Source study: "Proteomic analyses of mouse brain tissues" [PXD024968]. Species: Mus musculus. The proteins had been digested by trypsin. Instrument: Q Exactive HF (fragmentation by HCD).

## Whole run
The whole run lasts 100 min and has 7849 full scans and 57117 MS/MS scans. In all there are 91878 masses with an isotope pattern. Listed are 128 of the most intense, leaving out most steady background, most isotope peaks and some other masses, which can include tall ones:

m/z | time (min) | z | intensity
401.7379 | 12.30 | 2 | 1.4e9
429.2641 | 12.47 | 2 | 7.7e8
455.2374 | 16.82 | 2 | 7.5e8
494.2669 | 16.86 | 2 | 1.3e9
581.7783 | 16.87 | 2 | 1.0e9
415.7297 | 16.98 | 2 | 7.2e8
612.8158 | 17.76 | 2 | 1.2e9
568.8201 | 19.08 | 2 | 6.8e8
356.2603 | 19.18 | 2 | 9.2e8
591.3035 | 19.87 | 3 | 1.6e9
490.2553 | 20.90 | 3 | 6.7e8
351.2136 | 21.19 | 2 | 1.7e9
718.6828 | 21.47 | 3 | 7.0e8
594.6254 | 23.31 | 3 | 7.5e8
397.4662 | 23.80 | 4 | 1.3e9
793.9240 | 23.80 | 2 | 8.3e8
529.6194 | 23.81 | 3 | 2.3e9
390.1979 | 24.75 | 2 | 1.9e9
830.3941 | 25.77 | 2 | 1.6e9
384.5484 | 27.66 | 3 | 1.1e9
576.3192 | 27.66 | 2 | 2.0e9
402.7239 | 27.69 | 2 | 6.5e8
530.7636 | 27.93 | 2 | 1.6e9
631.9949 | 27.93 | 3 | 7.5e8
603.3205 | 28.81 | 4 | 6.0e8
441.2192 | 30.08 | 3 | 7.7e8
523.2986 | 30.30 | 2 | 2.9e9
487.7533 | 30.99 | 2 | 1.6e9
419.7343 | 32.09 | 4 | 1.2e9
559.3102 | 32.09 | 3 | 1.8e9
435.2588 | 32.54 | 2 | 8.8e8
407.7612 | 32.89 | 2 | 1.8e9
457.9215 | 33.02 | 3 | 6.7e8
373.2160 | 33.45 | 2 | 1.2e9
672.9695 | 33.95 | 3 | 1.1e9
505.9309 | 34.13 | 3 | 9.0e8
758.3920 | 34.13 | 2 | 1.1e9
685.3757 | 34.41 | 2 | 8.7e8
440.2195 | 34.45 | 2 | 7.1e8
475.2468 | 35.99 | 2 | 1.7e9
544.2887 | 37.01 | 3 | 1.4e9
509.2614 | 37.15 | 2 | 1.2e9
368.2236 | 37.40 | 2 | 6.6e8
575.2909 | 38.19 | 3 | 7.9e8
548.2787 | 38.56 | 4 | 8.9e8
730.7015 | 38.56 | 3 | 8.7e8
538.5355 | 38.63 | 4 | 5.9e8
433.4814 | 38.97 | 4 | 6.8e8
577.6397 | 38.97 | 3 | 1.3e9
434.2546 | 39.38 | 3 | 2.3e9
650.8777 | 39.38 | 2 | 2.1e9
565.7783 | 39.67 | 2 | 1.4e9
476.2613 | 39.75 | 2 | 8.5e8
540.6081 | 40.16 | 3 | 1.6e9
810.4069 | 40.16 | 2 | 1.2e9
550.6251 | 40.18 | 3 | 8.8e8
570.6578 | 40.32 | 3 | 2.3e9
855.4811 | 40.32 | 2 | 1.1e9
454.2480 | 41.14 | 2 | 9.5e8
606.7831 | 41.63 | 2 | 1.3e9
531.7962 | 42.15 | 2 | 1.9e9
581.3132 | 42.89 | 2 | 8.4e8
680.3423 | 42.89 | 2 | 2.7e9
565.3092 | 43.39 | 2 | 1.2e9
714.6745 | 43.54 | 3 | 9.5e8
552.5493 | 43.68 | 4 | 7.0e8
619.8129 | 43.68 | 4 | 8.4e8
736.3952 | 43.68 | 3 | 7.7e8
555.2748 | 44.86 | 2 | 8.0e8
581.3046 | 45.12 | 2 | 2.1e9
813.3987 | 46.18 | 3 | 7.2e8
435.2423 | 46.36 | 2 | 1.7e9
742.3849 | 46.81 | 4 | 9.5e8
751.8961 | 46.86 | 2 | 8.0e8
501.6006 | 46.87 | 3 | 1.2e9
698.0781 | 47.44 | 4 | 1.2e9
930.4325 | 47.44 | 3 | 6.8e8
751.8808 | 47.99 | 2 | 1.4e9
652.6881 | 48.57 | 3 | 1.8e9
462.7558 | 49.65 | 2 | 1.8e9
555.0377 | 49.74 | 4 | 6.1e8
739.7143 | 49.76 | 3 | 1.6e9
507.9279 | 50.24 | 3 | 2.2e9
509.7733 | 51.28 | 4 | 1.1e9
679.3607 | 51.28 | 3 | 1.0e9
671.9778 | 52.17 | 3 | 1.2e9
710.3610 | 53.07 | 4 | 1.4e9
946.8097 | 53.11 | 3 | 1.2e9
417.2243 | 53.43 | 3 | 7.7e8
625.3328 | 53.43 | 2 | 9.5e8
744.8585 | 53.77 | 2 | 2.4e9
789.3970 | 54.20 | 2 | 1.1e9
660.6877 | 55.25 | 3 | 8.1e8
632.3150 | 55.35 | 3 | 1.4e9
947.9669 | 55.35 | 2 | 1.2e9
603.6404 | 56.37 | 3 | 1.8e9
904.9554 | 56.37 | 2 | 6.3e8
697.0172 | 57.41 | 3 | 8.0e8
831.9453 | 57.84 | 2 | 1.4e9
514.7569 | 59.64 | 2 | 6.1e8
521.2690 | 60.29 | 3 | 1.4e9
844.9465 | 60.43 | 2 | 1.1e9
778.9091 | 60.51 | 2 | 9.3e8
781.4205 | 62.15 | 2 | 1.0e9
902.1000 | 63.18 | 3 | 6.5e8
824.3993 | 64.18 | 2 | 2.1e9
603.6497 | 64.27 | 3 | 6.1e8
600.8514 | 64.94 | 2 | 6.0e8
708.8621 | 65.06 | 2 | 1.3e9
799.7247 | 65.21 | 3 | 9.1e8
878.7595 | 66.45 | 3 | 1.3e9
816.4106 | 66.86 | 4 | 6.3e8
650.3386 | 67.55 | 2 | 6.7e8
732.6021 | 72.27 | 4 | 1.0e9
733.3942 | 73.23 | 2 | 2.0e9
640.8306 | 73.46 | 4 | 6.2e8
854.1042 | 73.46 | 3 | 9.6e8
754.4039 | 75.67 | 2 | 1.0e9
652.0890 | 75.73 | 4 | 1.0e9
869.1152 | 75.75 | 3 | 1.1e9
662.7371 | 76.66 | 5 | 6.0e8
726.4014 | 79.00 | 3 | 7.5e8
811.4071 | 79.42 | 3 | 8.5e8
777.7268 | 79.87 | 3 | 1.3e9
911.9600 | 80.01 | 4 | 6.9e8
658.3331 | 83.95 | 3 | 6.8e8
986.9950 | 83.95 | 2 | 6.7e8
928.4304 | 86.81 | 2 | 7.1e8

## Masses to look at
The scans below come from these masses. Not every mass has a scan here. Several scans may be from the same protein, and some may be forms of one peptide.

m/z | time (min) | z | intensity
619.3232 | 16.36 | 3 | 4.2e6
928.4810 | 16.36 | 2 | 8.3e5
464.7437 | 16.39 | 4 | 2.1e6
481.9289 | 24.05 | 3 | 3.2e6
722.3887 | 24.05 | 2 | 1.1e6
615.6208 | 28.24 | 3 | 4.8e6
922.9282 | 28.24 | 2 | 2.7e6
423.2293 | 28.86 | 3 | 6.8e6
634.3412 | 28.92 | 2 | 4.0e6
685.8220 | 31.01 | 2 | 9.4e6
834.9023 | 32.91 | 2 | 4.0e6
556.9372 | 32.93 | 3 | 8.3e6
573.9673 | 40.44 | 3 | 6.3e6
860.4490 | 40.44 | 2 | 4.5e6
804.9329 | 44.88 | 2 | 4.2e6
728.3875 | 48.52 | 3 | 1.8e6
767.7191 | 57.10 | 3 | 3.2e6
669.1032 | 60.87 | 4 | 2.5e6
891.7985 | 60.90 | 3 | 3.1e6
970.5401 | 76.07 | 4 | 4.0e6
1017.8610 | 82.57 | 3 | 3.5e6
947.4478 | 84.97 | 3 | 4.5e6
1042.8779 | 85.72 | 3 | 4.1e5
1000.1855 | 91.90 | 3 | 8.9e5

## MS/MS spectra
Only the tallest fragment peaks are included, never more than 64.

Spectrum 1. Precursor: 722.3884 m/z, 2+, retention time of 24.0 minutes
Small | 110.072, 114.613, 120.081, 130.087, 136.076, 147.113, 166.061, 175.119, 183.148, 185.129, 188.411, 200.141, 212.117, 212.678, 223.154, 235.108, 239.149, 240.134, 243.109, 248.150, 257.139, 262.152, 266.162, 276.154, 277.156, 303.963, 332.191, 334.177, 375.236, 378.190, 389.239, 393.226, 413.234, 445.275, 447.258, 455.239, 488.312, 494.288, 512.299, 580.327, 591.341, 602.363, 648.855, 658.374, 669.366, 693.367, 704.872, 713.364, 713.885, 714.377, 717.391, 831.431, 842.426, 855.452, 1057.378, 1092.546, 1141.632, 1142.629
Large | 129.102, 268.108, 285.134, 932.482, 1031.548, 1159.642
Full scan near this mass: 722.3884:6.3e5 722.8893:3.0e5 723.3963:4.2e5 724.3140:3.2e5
Ion assignments: immonium H (110.072), immonium F (120.081), y1 (175.119), a2 (257.139), y2 (262.152), int. HK (266.162), b2 (285.134), y3 (375.236), b3 (413.234), b4-H2O (494.288), b4 (512.299), y10 2+ (580.327), y5 (602.363), y11 2+ (648.855), prec-NH3 2+ (713.885), y6 (717.391), y7 (831.431), b7 (842.426), y8 (932.482), y9 (1031.548), y10-H2O (1141.632), y10-NH3 (1142.629), y10 (1159.642)
ID: FHKVTNDNLLSR 0.99
Protein: Titin (Ttn, A2ASS6)

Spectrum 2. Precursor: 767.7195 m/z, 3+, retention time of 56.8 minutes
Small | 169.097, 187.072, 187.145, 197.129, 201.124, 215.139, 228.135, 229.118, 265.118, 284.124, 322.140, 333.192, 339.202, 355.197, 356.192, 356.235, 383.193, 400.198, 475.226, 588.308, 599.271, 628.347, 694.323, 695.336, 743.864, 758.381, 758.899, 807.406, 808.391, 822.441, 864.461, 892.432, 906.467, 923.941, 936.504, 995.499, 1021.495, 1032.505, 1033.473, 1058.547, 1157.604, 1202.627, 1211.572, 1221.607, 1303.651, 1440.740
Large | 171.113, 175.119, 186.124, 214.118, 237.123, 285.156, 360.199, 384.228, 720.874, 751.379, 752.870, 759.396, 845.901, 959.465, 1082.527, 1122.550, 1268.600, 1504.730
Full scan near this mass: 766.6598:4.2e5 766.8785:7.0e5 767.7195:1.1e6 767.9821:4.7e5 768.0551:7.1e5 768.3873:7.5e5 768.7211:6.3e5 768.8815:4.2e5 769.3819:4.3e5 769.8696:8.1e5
Ion assignments: b2 (171.113), y1 (175.119), int. VN-CO (186.124), int. GE (187.072), int. VT (201.124), int. VN (214.118), int. VAG (228.135), int. EV (229.118), int. GEP (284.124), b3 (285.156), int. VGEP (383.193), b4 (384.228), int. PGEVTD (599.271), y5 (694.323), y12-H2O 2+ (695.336), y13-CH4SO 2+ (720.874), y13-H2O 2+ (743.864), y13 2+ (752.870), y6 (807.406), y14-H2O 2+ (808.391), y15 2+ (845.901), y7 (906.467), y17 2+ (923.941), y18 2+ (959.465), y8 (1021.495), y9-CH4SO (1058.547), y9 (1122.550), y10 (1221.607), y13-CH4SO (1440.740), y13 (1504.730)
ID: AVNVAGVGEPGEVTDVIEM(ox)KDR 0.99
Protein: Titin (Ttn, A2ASS6)

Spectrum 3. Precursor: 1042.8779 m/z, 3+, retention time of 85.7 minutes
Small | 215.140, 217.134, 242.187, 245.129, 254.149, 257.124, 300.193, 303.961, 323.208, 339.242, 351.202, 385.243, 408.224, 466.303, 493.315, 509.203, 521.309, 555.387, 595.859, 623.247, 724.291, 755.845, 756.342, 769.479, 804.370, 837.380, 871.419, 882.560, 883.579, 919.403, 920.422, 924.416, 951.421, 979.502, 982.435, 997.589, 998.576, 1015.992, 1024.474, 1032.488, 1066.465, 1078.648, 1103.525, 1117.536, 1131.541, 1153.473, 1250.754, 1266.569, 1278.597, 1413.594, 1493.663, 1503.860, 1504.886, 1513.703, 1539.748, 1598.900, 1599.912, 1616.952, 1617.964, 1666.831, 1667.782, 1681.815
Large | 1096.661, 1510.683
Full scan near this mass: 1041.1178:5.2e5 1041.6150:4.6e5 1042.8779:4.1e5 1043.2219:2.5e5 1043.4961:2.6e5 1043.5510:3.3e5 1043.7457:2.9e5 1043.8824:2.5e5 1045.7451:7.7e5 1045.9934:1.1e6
Ion assignments: int. TI (215.140), int. PF-CO (217.134), int. PF (245.129), int. VPG (254.149), int. VPGP (351.202), b7 2+ (385.243), int. PGPVG (408.224), y4 (509.203), int. PGPVGI (521.309), b5 (555.387), y5 (623.247), y6 (724.291), y13 2+ (755.845), y13 2+ isotope (756.342), b7 (769.479), y7 (837.380), b8 (882.560), y8 (951.421), b9 (997.589), y19 2+ (1015.992), y9 (1066.465), b10-H2O (1078.648), b10 (1096.661), y10 (1153.473), b12 (1250.754), y11 (1266.569), y13-NH3 (1493.663), b15 (1503.860), y13 (1510.683), b16-NH3 (1599.912), b16 (1616.952), b16 isotope (1617.964)
ID: KTIIVDVLDVPGPVGIPFLSDNLTNDSC(cam)K 0.90
Protein: Titin (Ttn, A2ASS6)

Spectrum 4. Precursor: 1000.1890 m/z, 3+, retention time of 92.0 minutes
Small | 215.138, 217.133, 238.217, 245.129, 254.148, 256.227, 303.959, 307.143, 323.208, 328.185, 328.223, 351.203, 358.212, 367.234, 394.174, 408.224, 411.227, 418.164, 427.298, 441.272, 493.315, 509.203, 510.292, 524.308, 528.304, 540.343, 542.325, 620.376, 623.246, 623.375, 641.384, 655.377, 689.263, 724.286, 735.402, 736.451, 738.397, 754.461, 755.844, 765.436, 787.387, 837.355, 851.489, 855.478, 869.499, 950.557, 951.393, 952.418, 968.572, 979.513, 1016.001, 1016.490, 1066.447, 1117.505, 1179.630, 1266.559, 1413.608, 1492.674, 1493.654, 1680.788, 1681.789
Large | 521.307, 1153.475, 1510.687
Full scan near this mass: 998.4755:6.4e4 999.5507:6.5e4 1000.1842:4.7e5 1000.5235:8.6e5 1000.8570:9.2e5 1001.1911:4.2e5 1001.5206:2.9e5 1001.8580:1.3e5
Against scan 3, the neutral mass is about 128.07 Da lighter. Recurring here: that scan's y5, y6, y9, y10, y11, y13, y13 2+ and y19 2+.
Ion assignments: b2 (215.138), int. PF-CO (217.133), int. PF (245.129), int. VPG (254.148), y2 (307.143), int. IVD (328.185), b3 (328.223), int. VPGP (351.203), int. IPF (358.212), int. PVGI (367.234), y3 (394.174), int. PGPVG (408.224), b4 (427.298), int. IIVD (441.272), y4 (509.203), int. PGPVGI (521.307), b5-H2O (524.308), b5 (542.325), y5 (623.246), b6-H2O (623.375), b6 (641.384), y6 (724.286), b7-H2O (736.451), b7 (754.461), y13 2+ (755.844), b8-H2O (851.489), b8 (869.499), b9-H2O (950.557), b9 (968.572), y19 2+ (1016.001), y9 (1066.447), y10 (1153.475), y11 (1266.559), y13-H2O (1492.674), y13-NH3 (1493.654), y13 (1510.687), y15 (1680.788), y15 isotope (1681.789)
ID: TIIVDVLDVPGPVGIPFLSDNLTNDSC(cam)K 0.99
Protein: Titin (Ttn, A2ASS6)

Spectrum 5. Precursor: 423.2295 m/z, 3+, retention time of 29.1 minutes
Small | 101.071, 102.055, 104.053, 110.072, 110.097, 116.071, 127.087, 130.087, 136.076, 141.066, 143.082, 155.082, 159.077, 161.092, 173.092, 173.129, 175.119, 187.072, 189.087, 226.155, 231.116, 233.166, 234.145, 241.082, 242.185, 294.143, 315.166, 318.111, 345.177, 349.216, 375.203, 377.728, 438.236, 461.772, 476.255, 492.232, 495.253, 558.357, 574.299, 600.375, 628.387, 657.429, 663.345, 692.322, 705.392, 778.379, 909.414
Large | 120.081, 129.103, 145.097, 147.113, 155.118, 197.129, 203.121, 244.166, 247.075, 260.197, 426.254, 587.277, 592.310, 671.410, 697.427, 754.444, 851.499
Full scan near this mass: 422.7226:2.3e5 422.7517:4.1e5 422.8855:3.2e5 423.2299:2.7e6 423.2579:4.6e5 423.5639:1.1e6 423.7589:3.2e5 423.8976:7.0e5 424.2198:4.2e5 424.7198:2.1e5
Ion assignments: immonium M (104.053), y1-H2O (129.103), y1-NH3 (130.087), y1 (147.113), a2 (203.121), b2 (231.116), y2-H2O (242.185), y2 (260.197), int. MDA (318.111), y6 2+ (349.216), y7 2+ (377.728), y8 2+ (426.254), int. PPKD (438.236), y9 2+ (461.772), int. PGPPKD (592.310), y5 (600.375), y6 (697.427), y7 (754.444), y8 (851.499)
ID: VMDAPGPPKDLK 0.99
Protein: Titin (Ttn, A2ASS6)

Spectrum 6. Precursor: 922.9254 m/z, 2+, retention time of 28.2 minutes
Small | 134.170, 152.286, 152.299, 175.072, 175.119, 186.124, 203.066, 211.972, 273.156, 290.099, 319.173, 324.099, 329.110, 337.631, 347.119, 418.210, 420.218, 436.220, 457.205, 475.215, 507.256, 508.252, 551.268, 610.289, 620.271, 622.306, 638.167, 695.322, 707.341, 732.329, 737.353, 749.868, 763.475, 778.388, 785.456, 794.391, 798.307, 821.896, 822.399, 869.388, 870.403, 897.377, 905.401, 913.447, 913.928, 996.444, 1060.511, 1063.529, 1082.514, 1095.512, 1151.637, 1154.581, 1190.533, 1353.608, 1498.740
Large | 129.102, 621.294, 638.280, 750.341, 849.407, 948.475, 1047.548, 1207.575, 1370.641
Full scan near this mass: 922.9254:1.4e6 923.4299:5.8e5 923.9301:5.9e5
Ion assignments: a2 (175.072), y1 (175.119), int. GK (186.124), b2 (203.066), int. SGK (273.156), b3 (290.099), y3 (319.173), int. YC(cam) (324.099), b4-H2O (329.110), b4 (347.119), y4 (420.218), int. SGKY (436.220), b5-H2O (457.205), b5 (475.215), y5 (507.256), int. KYC(cam)V (551.268), b6-H2O (620.271), y6 (621.294), b6 (638.280), y7-H2O (732.329), y13 2+ (749.868), y7 (750.341), y14 2+ (778.388), b7 (798.307), y15 2+ (821.896), y15 2+ isotope (822.399), y8 (849.407), a8 (869.388), y16-H2O 2+ (870.403), b8 (897.377), prec-H2O 2+ (913.928), y9 (948.475), b9 (996.444), y10 (1047.548), b10 (1095.512), y11-NH3 (1190.533), y11 (1207.575), y12-NH3 (1353.608), y12 (1370.641), y13 (1498.740)
ID: SDSGKYC(cam)VVVENSTGSR 0.99
Protein: Titin (Ttn, A2ASS6)

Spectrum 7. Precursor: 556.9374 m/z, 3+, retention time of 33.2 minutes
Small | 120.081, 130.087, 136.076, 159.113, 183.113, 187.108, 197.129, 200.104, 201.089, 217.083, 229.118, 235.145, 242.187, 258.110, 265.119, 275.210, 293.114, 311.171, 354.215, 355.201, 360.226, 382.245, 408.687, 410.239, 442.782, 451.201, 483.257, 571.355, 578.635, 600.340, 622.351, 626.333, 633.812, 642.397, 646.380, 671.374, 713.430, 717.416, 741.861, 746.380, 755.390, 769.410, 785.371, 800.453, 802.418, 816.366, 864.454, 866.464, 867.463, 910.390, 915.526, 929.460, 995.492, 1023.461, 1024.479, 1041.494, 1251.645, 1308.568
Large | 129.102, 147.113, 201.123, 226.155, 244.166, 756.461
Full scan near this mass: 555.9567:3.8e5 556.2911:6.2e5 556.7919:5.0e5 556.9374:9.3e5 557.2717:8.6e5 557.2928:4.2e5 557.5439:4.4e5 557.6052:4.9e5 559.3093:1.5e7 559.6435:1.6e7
Ion assignments: y1-H2O (129.102), y1-NH3 (130.087), immonium Y (136.076), y1 (147.113), a2 (159.113), b2 (187.108), y2-H2O (226.155), y2 (244.166), int. EPK (355.201), y10 2+ (633.812), y12 2+ (741.861), y13 2+ (785.371), y8-H2O (1023.461)
ID: VSSEPKEC(cam)MYTIPK 0.90
Protein: Titin (Ttn, A2ASS6)

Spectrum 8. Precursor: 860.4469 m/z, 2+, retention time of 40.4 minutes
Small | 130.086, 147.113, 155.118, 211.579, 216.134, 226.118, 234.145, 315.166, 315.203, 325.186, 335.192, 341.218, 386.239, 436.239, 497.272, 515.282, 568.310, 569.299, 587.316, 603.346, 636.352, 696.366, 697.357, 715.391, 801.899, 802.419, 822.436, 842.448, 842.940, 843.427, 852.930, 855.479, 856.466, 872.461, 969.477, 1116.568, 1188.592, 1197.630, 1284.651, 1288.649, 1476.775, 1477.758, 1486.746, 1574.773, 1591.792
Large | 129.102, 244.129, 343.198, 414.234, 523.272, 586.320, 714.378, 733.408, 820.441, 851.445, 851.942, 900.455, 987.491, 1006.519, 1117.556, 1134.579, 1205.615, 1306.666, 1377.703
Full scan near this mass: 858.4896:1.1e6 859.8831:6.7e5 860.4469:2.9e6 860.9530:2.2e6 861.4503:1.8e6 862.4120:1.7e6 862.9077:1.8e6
Ion assignments: y1-H2O (129.102), y1-NH3 (130.086), y1 (147.113), a2 (216.134), b2-H2O (226.118), y2 (234.145), b2 (244.129), a3 (315.203), b3-H2O (325.186), y3 (335.192), b3 (343.198), a4 (386.239), b4 (414.234), y4 (436.239), b5-H2O (497.272), b5 (515.282), y5 (523.272), b6-H2O (568.310), b6 (586.320), y6 (636.352), b7-H2O (696.366), b7-NH3 (697.357), b7 (714.378), y7-H2O (715.391), y7 (733.408), y8 (820.441), prec-H2O 2+ (851.445), prec-NH3 2+ (851.942), a8 (872.461), b8 (900.455), b9-H2O (969.477), b9 (987.491), y9 (1006.519), y10-H2O (1116.568), y10-NH3 (1117.556), y10 (1134.579), y11-NH3 (1188.592), b11 (1197.630), y11 (1205.615), b12 (1284.651), y12-H2O (1288.649), y12 (1306.666), y13 (1377.703), y14 (1476.775), b14 (1486.746), y15-NH3 (1574.773), y15 (1591.792)
ID: KDVATAQWSPLSTTSK 0.99
Protein: Titin (Ttn, A2ASS6)

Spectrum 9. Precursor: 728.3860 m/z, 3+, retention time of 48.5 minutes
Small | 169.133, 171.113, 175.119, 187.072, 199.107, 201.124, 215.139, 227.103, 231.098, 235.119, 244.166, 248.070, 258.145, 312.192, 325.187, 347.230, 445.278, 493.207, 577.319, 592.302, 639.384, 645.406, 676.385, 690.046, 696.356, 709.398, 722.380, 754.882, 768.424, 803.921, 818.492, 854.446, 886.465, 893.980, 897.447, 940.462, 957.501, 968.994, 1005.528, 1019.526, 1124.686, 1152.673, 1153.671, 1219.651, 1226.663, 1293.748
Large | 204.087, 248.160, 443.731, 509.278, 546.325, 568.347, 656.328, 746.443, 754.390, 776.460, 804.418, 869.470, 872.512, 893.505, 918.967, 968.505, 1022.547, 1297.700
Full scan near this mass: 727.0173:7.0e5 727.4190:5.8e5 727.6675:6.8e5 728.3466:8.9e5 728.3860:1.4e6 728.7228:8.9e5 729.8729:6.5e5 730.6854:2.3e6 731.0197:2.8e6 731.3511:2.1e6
Ion assignments: y2 (248.160), int. QPV (325.187), y3 (347.230), b7 2+ (443.731), y5 (577.319), b10 2+ (592.302), b11 2+ (656.328), y6 (676.385), y18 3+ (690.046), prec-H2O 3+ (722.380), b13 2+ (754.390), b14 2+ (803.921), b14 2+ isotope (804.418), b15 2+ (854.446), y8 (872.512), b7 (886.465), b16 2+ (918.967), b8-NH3 (940.462), b8 (957.501), b17 2+ (968.505), y11 (1226.663), y12 (1297.700)
ID: DRFRVPDAPEQPVVTEVTK 0.99
Protein: Titin (Ttn, A2ASS6)
Probable co-eluting peptide: ADSC(cam)EFTVTGLQK, 2+, precursor 728.34. Ions: b2 (187.072), y4 (445.278), y5 (546.325), y7 (746.443), y8 (893.505)

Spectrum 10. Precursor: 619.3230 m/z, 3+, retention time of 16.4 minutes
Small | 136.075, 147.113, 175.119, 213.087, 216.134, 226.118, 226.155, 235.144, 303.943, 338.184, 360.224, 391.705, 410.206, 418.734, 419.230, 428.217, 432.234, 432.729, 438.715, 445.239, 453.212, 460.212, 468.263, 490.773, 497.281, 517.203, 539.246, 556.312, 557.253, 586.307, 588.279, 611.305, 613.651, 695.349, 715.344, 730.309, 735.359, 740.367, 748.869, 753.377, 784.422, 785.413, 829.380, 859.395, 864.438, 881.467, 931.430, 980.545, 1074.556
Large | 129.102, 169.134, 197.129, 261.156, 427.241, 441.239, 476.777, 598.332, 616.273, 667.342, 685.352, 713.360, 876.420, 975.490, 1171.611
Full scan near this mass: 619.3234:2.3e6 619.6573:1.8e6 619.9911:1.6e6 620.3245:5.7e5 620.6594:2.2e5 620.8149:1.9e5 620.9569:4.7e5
Ion assignments: y1-H2O (129.102), immonium Y (136.075), y1 (147.113), int. PV-CO (169.134), int. PV (197.129), int. PD (213.087), int. SK (216.134), b2 (226.155), y2 (261.156), int. THV (338.184), y3 (360.224), b7 2+ (391.705), b4-H2O (410.206), b4 (428.217), b8-H2O 2+ (432.234), b8-NH3 2+ (432.729), y7 2+ (438.715), b8 2+ (441.239), int. DTHV (453.212), b9 2+ (490.773), y4 (497.281), int. YDTH (517.203), b5 (556.312), int. PDSKE (557.253), y10 2+ (586.307), y5 (598.332), prec-NH3 3+ (613.651), b6-H2O (667.342), b6 (685.352), y6-H2O (695.349), y6 (713.360), b13-NH3 2+ (740.367), b13 2+ (748.869), y7-NH3 (859.395), y15 2+ (864.438), y7 (876.420), b8 (881.467), y8 (975.490), b9 (980.545), y9 (1074.556), y10 (1171.611)
ID: KPDSKEPVVYDTHVNK 0.99
Protein: Titin (Ttn, A2ASS6)

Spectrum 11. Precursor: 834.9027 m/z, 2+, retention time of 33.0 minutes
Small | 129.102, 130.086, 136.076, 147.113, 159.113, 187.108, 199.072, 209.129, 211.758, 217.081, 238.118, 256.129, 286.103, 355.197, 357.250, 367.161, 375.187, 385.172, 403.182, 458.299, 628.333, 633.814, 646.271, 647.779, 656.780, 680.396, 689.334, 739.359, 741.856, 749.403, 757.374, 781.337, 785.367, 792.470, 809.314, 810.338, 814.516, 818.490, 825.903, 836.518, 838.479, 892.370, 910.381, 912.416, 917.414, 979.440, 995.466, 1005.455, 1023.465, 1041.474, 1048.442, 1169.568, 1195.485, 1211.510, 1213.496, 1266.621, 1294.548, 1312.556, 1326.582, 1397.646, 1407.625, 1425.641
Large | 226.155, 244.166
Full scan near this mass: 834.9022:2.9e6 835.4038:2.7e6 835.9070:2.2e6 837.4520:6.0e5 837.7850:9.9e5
The same neutral mass as scan 7, in a different charge state and at about the same time. The peaks in common include that scan's b2, y1, y2, y10 2+, y12 2+ and y13 2+.
Ion assignments: y1-H2O (129.102), y1-NH3 (130.086), immonium Y (136.076), y1 (147.113), a2 (159.113), b2 (187.108), int. SE-H2O (199.072), int. SE (217.081), y2-H2O (226.155), y2 (244.166), b3-H2O (256.129), int. EPK (355.197), y3 (357.250), a4 (375.187), b4-H2O (385.172), b4 (403.182), y4 (458.299), b6 (628.333), y10 2+ (633.814), int. PKEC(cam)M (646.271), b11-H2O 2+ (647.779), b11 2+ (656.780), y11-H2O 2+ (689.334), b7-H2O (739.359), y12 2+ (741.856), b7 (757.374), y13 2+ (785.367), prec-H2O 2+ (825.903), y8-H2O (1023.465), y8 (1041.474), b9 (1048.442), y9 (1169.568), b10 (1211.510), y10 (1266.621), b11-H2O (1294.548), b11 (1312.556), a12 (1397.646), b12-H2O (1407.625), b12 (1425.641)
ID: VSSEPKEC(cam)MYTIPK 0.99
Protein: Titin (Ttn, A2ASS6)

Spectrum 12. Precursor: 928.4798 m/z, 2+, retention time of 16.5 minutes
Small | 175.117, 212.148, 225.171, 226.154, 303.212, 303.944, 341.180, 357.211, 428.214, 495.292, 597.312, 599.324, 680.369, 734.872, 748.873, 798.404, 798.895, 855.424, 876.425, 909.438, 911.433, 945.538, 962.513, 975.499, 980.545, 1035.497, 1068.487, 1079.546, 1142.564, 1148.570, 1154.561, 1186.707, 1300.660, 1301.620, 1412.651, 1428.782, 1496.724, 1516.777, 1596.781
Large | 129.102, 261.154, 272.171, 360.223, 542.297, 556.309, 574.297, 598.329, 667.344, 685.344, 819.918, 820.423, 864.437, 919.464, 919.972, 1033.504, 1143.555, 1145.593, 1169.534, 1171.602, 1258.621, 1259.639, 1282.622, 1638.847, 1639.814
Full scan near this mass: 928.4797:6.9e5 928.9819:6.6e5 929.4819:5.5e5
Same neutral mass as scan 10, at another charge and at about the same time. Recurring here: scan 10's b13 2+, y2, y3, y5, y7, y8, y10 and y15 2+.
Ion assignments: y1-H2O (129.102), b2 (226.154), y2 (261.154), b3 (341.180), y3 (360.223), b4 (428.214), b5 (556.309), y5 (598.329), b6-H2O (667.344), b6 (685.344), b13 2+ (748.873), b14 2+ (798.404), b15 2+ (855.424), y15 2+ (864.437), y7 (876.425), prec-H2O 2+ (919.464), prec-NH3 2+ (919.972), b9-H2O (962.513), y8 (975.499), b9 (980.545), y10 (1171.602), b11 (1258.621), y11-H2O (1282.622), y11 (1300.660), b13 (1496.724)
ID: KPDSKEPVVYDTHVNK 0.99
Protein: Titin (Ttn, A2ASS6)

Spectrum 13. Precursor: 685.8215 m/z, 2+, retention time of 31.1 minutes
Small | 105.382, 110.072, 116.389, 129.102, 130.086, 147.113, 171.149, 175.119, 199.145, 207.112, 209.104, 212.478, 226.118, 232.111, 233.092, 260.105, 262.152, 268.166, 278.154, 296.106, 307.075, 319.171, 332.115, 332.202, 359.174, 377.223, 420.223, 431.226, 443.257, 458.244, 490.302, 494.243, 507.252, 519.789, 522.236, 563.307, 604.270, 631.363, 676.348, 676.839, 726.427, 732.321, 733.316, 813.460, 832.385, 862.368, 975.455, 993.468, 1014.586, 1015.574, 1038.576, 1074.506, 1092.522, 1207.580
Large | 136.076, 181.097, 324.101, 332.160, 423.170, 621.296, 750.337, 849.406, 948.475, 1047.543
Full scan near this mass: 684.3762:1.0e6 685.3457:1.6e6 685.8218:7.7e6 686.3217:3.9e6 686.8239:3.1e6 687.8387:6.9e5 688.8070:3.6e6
Relative to scan 6, the neutral mass is about 474.21 Da lighter. Recurring here: that scan's y1, y3, y4, y5, y8, y9, y10 and y11. Moved by the same mass: scan 6's b7 to 324.101 (b2 here), b8 to 423.170 (b3 here), b9 to 522.236 (b4 here).
Ion assignments: immonium Y (136.076), int. VV-CO (171.149), y1 (175.119), int. VV (199.145), int. C(cam)V-CO (232.111), int. C(cam)V (260.105), y2 (262.152), a2 (296.106), y3 (319.171), b2 (324.101), int. C(cam)VV (359.174), y4 (420.223), b3 (423.170), int. C(cam)VVV (458.244), a4 (494.243), y5 (507.252), b4 (522.236), y6-NH3 (604.270), y7-H2O (732.321), y7-NH3 (733.316), y8-NH3 (832.385), y8 (849.406), y9 (948.475), y10 (1047.543), y11 (1207.580)
ID: YC(cam)VVVENSTGSR 0.99
Protein: Titin (Ttn, A2ASS6)
Probable co-eluting peptide: EDSPQSHVLVMK, 2+, precursor 685.34. Ions: y1 (147.113), y2 (278.154), y3 (377.223), y4 (490.302), y7 (813.460), b9 (993.468), y9 (1038.576)

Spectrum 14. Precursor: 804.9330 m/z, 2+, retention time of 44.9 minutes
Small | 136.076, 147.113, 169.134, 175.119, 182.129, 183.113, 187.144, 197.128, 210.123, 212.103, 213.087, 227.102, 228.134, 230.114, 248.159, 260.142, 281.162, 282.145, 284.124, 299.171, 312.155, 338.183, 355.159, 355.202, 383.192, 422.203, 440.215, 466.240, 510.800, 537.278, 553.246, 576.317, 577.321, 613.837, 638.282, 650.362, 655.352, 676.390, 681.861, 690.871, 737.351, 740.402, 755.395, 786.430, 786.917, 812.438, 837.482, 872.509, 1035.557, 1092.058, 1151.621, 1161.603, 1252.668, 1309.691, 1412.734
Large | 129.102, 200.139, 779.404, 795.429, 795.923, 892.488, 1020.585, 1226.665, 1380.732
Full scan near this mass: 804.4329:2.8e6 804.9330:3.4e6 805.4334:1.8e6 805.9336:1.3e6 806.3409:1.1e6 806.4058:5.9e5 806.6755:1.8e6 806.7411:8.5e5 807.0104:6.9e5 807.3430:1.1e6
Against scan 9, the neutral mass is about 574.28 Da lighter. Recurring here: scan 9's y2, y5, y6, y8 and y11.
Ion assignments: y1-H2O (129.102), y1 (147.113), a2 (169.134), b2 (197.128), y2 (248.159), int. PDA (284.124), b3 (312.155), int. PEQ (355.159), b4 (383.192), y5 (577.321), y11 2+ (613.837), int. PDAPEQ (638.282), y6 (676.390), b7 (737.351), y14 2+ (755.395), prec-H2O 2+ (795.923), y8 (872.509), y11 (1226.665), y13 (1412.734)
ID: VPDAPEQPVVTEVTK 0.90
Protein: Titin (Ttn, A2ASS6)
Probable co-eluting peptide: QVAGTMKLELAQYR, 2+, precursor 804.43. Ions: y1 (175.119), b2 (228.134), b3 (299.171), y2 (338.183), y3 (466.240), y4 (537.278), y5 (650.362), y6 (779.404), y7 (892.488), y8 (1020.585), y9 (1151.621), y10 (1252.668), y11 (1309.691), y12 (1380.732)

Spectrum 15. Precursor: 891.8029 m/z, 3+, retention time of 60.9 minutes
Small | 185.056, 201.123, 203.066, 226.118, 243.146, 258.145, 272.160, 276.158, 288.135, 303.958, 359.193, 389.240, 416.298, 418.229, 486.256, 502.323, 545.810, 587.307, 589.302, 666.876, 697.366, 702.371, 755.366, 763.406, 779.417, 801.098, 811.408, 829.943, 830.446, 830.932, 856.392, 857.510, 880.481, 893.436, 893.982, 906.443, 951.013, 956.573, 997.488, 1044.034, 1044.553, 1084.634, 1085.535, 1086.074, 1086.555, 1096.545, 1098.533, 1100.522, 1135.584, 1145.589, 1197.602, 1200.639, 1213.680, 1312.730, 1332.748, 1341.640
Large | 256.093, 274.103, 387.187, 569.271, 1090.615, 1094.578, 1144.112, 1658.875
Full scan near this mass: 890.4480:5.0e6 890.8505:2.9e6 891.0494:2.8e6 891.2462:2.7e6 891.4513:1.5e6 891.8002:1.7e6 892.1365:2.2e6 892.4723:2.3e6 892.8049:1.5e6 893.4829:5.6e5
Ion assignments: b2-H2O (185.056), int. VT (201.123), b2 (203.066), int. NK (243.146), b3-H2O (256.093), y2-H2O (258.145), int. SAL (272.160), b3 (274.103), y2 (276.158), int. TW (288.135), a4 (359.193), b4 (387.187), y3 (389.240), b5 (486.256), y4 (502.323), y9 2+ (545.810), int. PNDGGK (569.271), b6 (587.307), int. PITNY (589.302), y12 2+ (666.876), b7-H2O (755.366), y6 (779.417), y15 2+ (829.943), y15 2+ isotope (830.446), y7 (880.481), y16 2+ (893.982), y17 2+ (951.013), y18 2+ (1044.034), y19-NH3 2+ (1086.074), b20 2+ (1086.555), y9 (1090.615), y19 2+ (1094.578), y20-NH3 2+ (1135.584), y20 2+ (1144.112), y21 2+ (1200.639), y12 (1332.748), b12 (1341.640), y15 (1658.875)
ID: DSALVTWNKPNDGGKPITNYILEK 0.99
Protein: Titin (Ttn, A2ASS6)

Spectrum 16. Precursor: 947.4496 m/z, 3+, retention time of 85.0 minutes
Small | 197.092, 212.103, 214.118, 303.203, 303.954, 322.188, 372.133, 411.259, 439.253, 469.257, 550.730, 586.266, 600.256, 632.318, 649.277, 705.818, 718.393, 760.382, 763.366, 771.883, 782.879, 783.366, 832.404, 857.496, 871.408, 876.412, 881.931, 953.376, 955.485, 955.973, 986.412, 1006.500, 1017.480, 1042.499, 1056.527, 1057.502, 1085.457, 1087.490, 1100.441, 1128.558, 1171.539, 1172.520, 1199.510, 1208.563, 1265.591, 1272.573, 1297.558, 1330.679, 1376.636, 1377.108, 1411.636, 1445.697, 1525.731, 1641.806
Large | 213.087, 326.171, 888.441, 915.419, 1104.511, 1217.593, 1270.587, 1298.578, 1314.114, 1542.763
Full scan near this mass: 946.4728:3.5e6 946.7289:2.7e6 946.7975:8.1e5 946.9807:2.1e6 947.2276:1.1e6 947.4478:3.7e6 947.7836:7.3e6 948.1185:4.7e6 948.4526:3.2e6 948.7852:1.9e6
Ion assignments: none made
ID: unassigned

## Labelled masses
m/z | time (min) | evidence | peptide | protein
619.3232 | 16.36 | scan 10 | KPDSKEPVVYDTHVNK | Ttn
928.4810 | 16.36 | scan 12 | KPDSKEPVVYDTHVNK | Ttn
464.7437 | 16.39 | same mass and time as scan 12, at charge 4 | KPDSKEPVVYDTHVNK | Ttn
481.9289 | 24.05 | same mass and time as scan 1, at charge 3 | FHKVTNDNLLSR | Ttn
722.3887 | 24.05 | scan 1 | FHKVTNDNLLSR | Ttn
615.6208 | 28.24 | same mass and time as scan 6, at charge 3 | SDSGKYC(cam)VVVENSTGSR | Ttn
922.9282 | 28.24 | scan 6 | SDSGKYC(cam)VVVENSTGSR | Ttn
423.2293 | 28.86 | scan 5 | VMDAPGPPKDLK | Ttn
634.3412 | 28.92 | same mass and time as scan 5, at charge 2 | VMDAPGPPKDLK | Ttn
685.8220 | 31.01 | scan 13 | YC(cam)VVVENSTGSR | Ttn
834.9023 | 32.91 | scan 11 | VSSEPKEC(cam)MYTIPK | Ttn
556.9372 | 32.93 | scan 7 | VSSEPKEC(cam)MYTIPK | Ttn
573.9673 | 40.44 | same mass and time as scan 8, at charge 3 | KDVATAQWSPLSTTSK | Ttn
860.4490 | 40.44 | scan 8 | KDVATAQWSPLSTTSK | Ttn
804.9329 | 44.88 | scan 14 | VPDAPEQPVVTEVTK | Ttn
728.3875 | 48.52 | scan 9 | DRFRVPDAPEQPVVTEVTK | Ttn
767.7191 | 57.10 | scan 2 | AVNVAGVGEPGEVTDVIEM(ox)KDR | Ttn
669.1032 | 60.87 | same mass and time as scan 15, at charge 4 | DSALVTWNKPNDGGKPITNYILEK | Ttn
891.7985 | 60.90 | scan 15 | DSALVTWNKPNDGGKPITNYILEK | Ttn
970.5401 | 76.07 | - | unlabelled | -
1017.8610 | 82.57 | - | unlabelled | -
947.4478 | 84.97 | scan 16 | unlabelled | -
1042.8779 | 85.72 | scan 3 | KTIIVDVLDVPGPVGIPFLSDNLTNDSC(cam)K | Ttn
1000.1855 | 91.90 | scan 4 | TIIVDVLDVPGPVGIPFLSDNLTNDSC(cam)K | Ttn

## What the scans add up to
- Scans 1, 2, 3, 4, 5, 6, 7, 8, 9, 10, 11, 12, 13, 14 and 15: 13 peptides of Titin (Ttn, A2ASS6). These scans cover residues 17697-17708, 17946-17961, 18056-18069, 18286-18307, 18395-18423, 18552-18563, 18673-18689, 18796-18838 and 19138-19153 of its 35213 residues.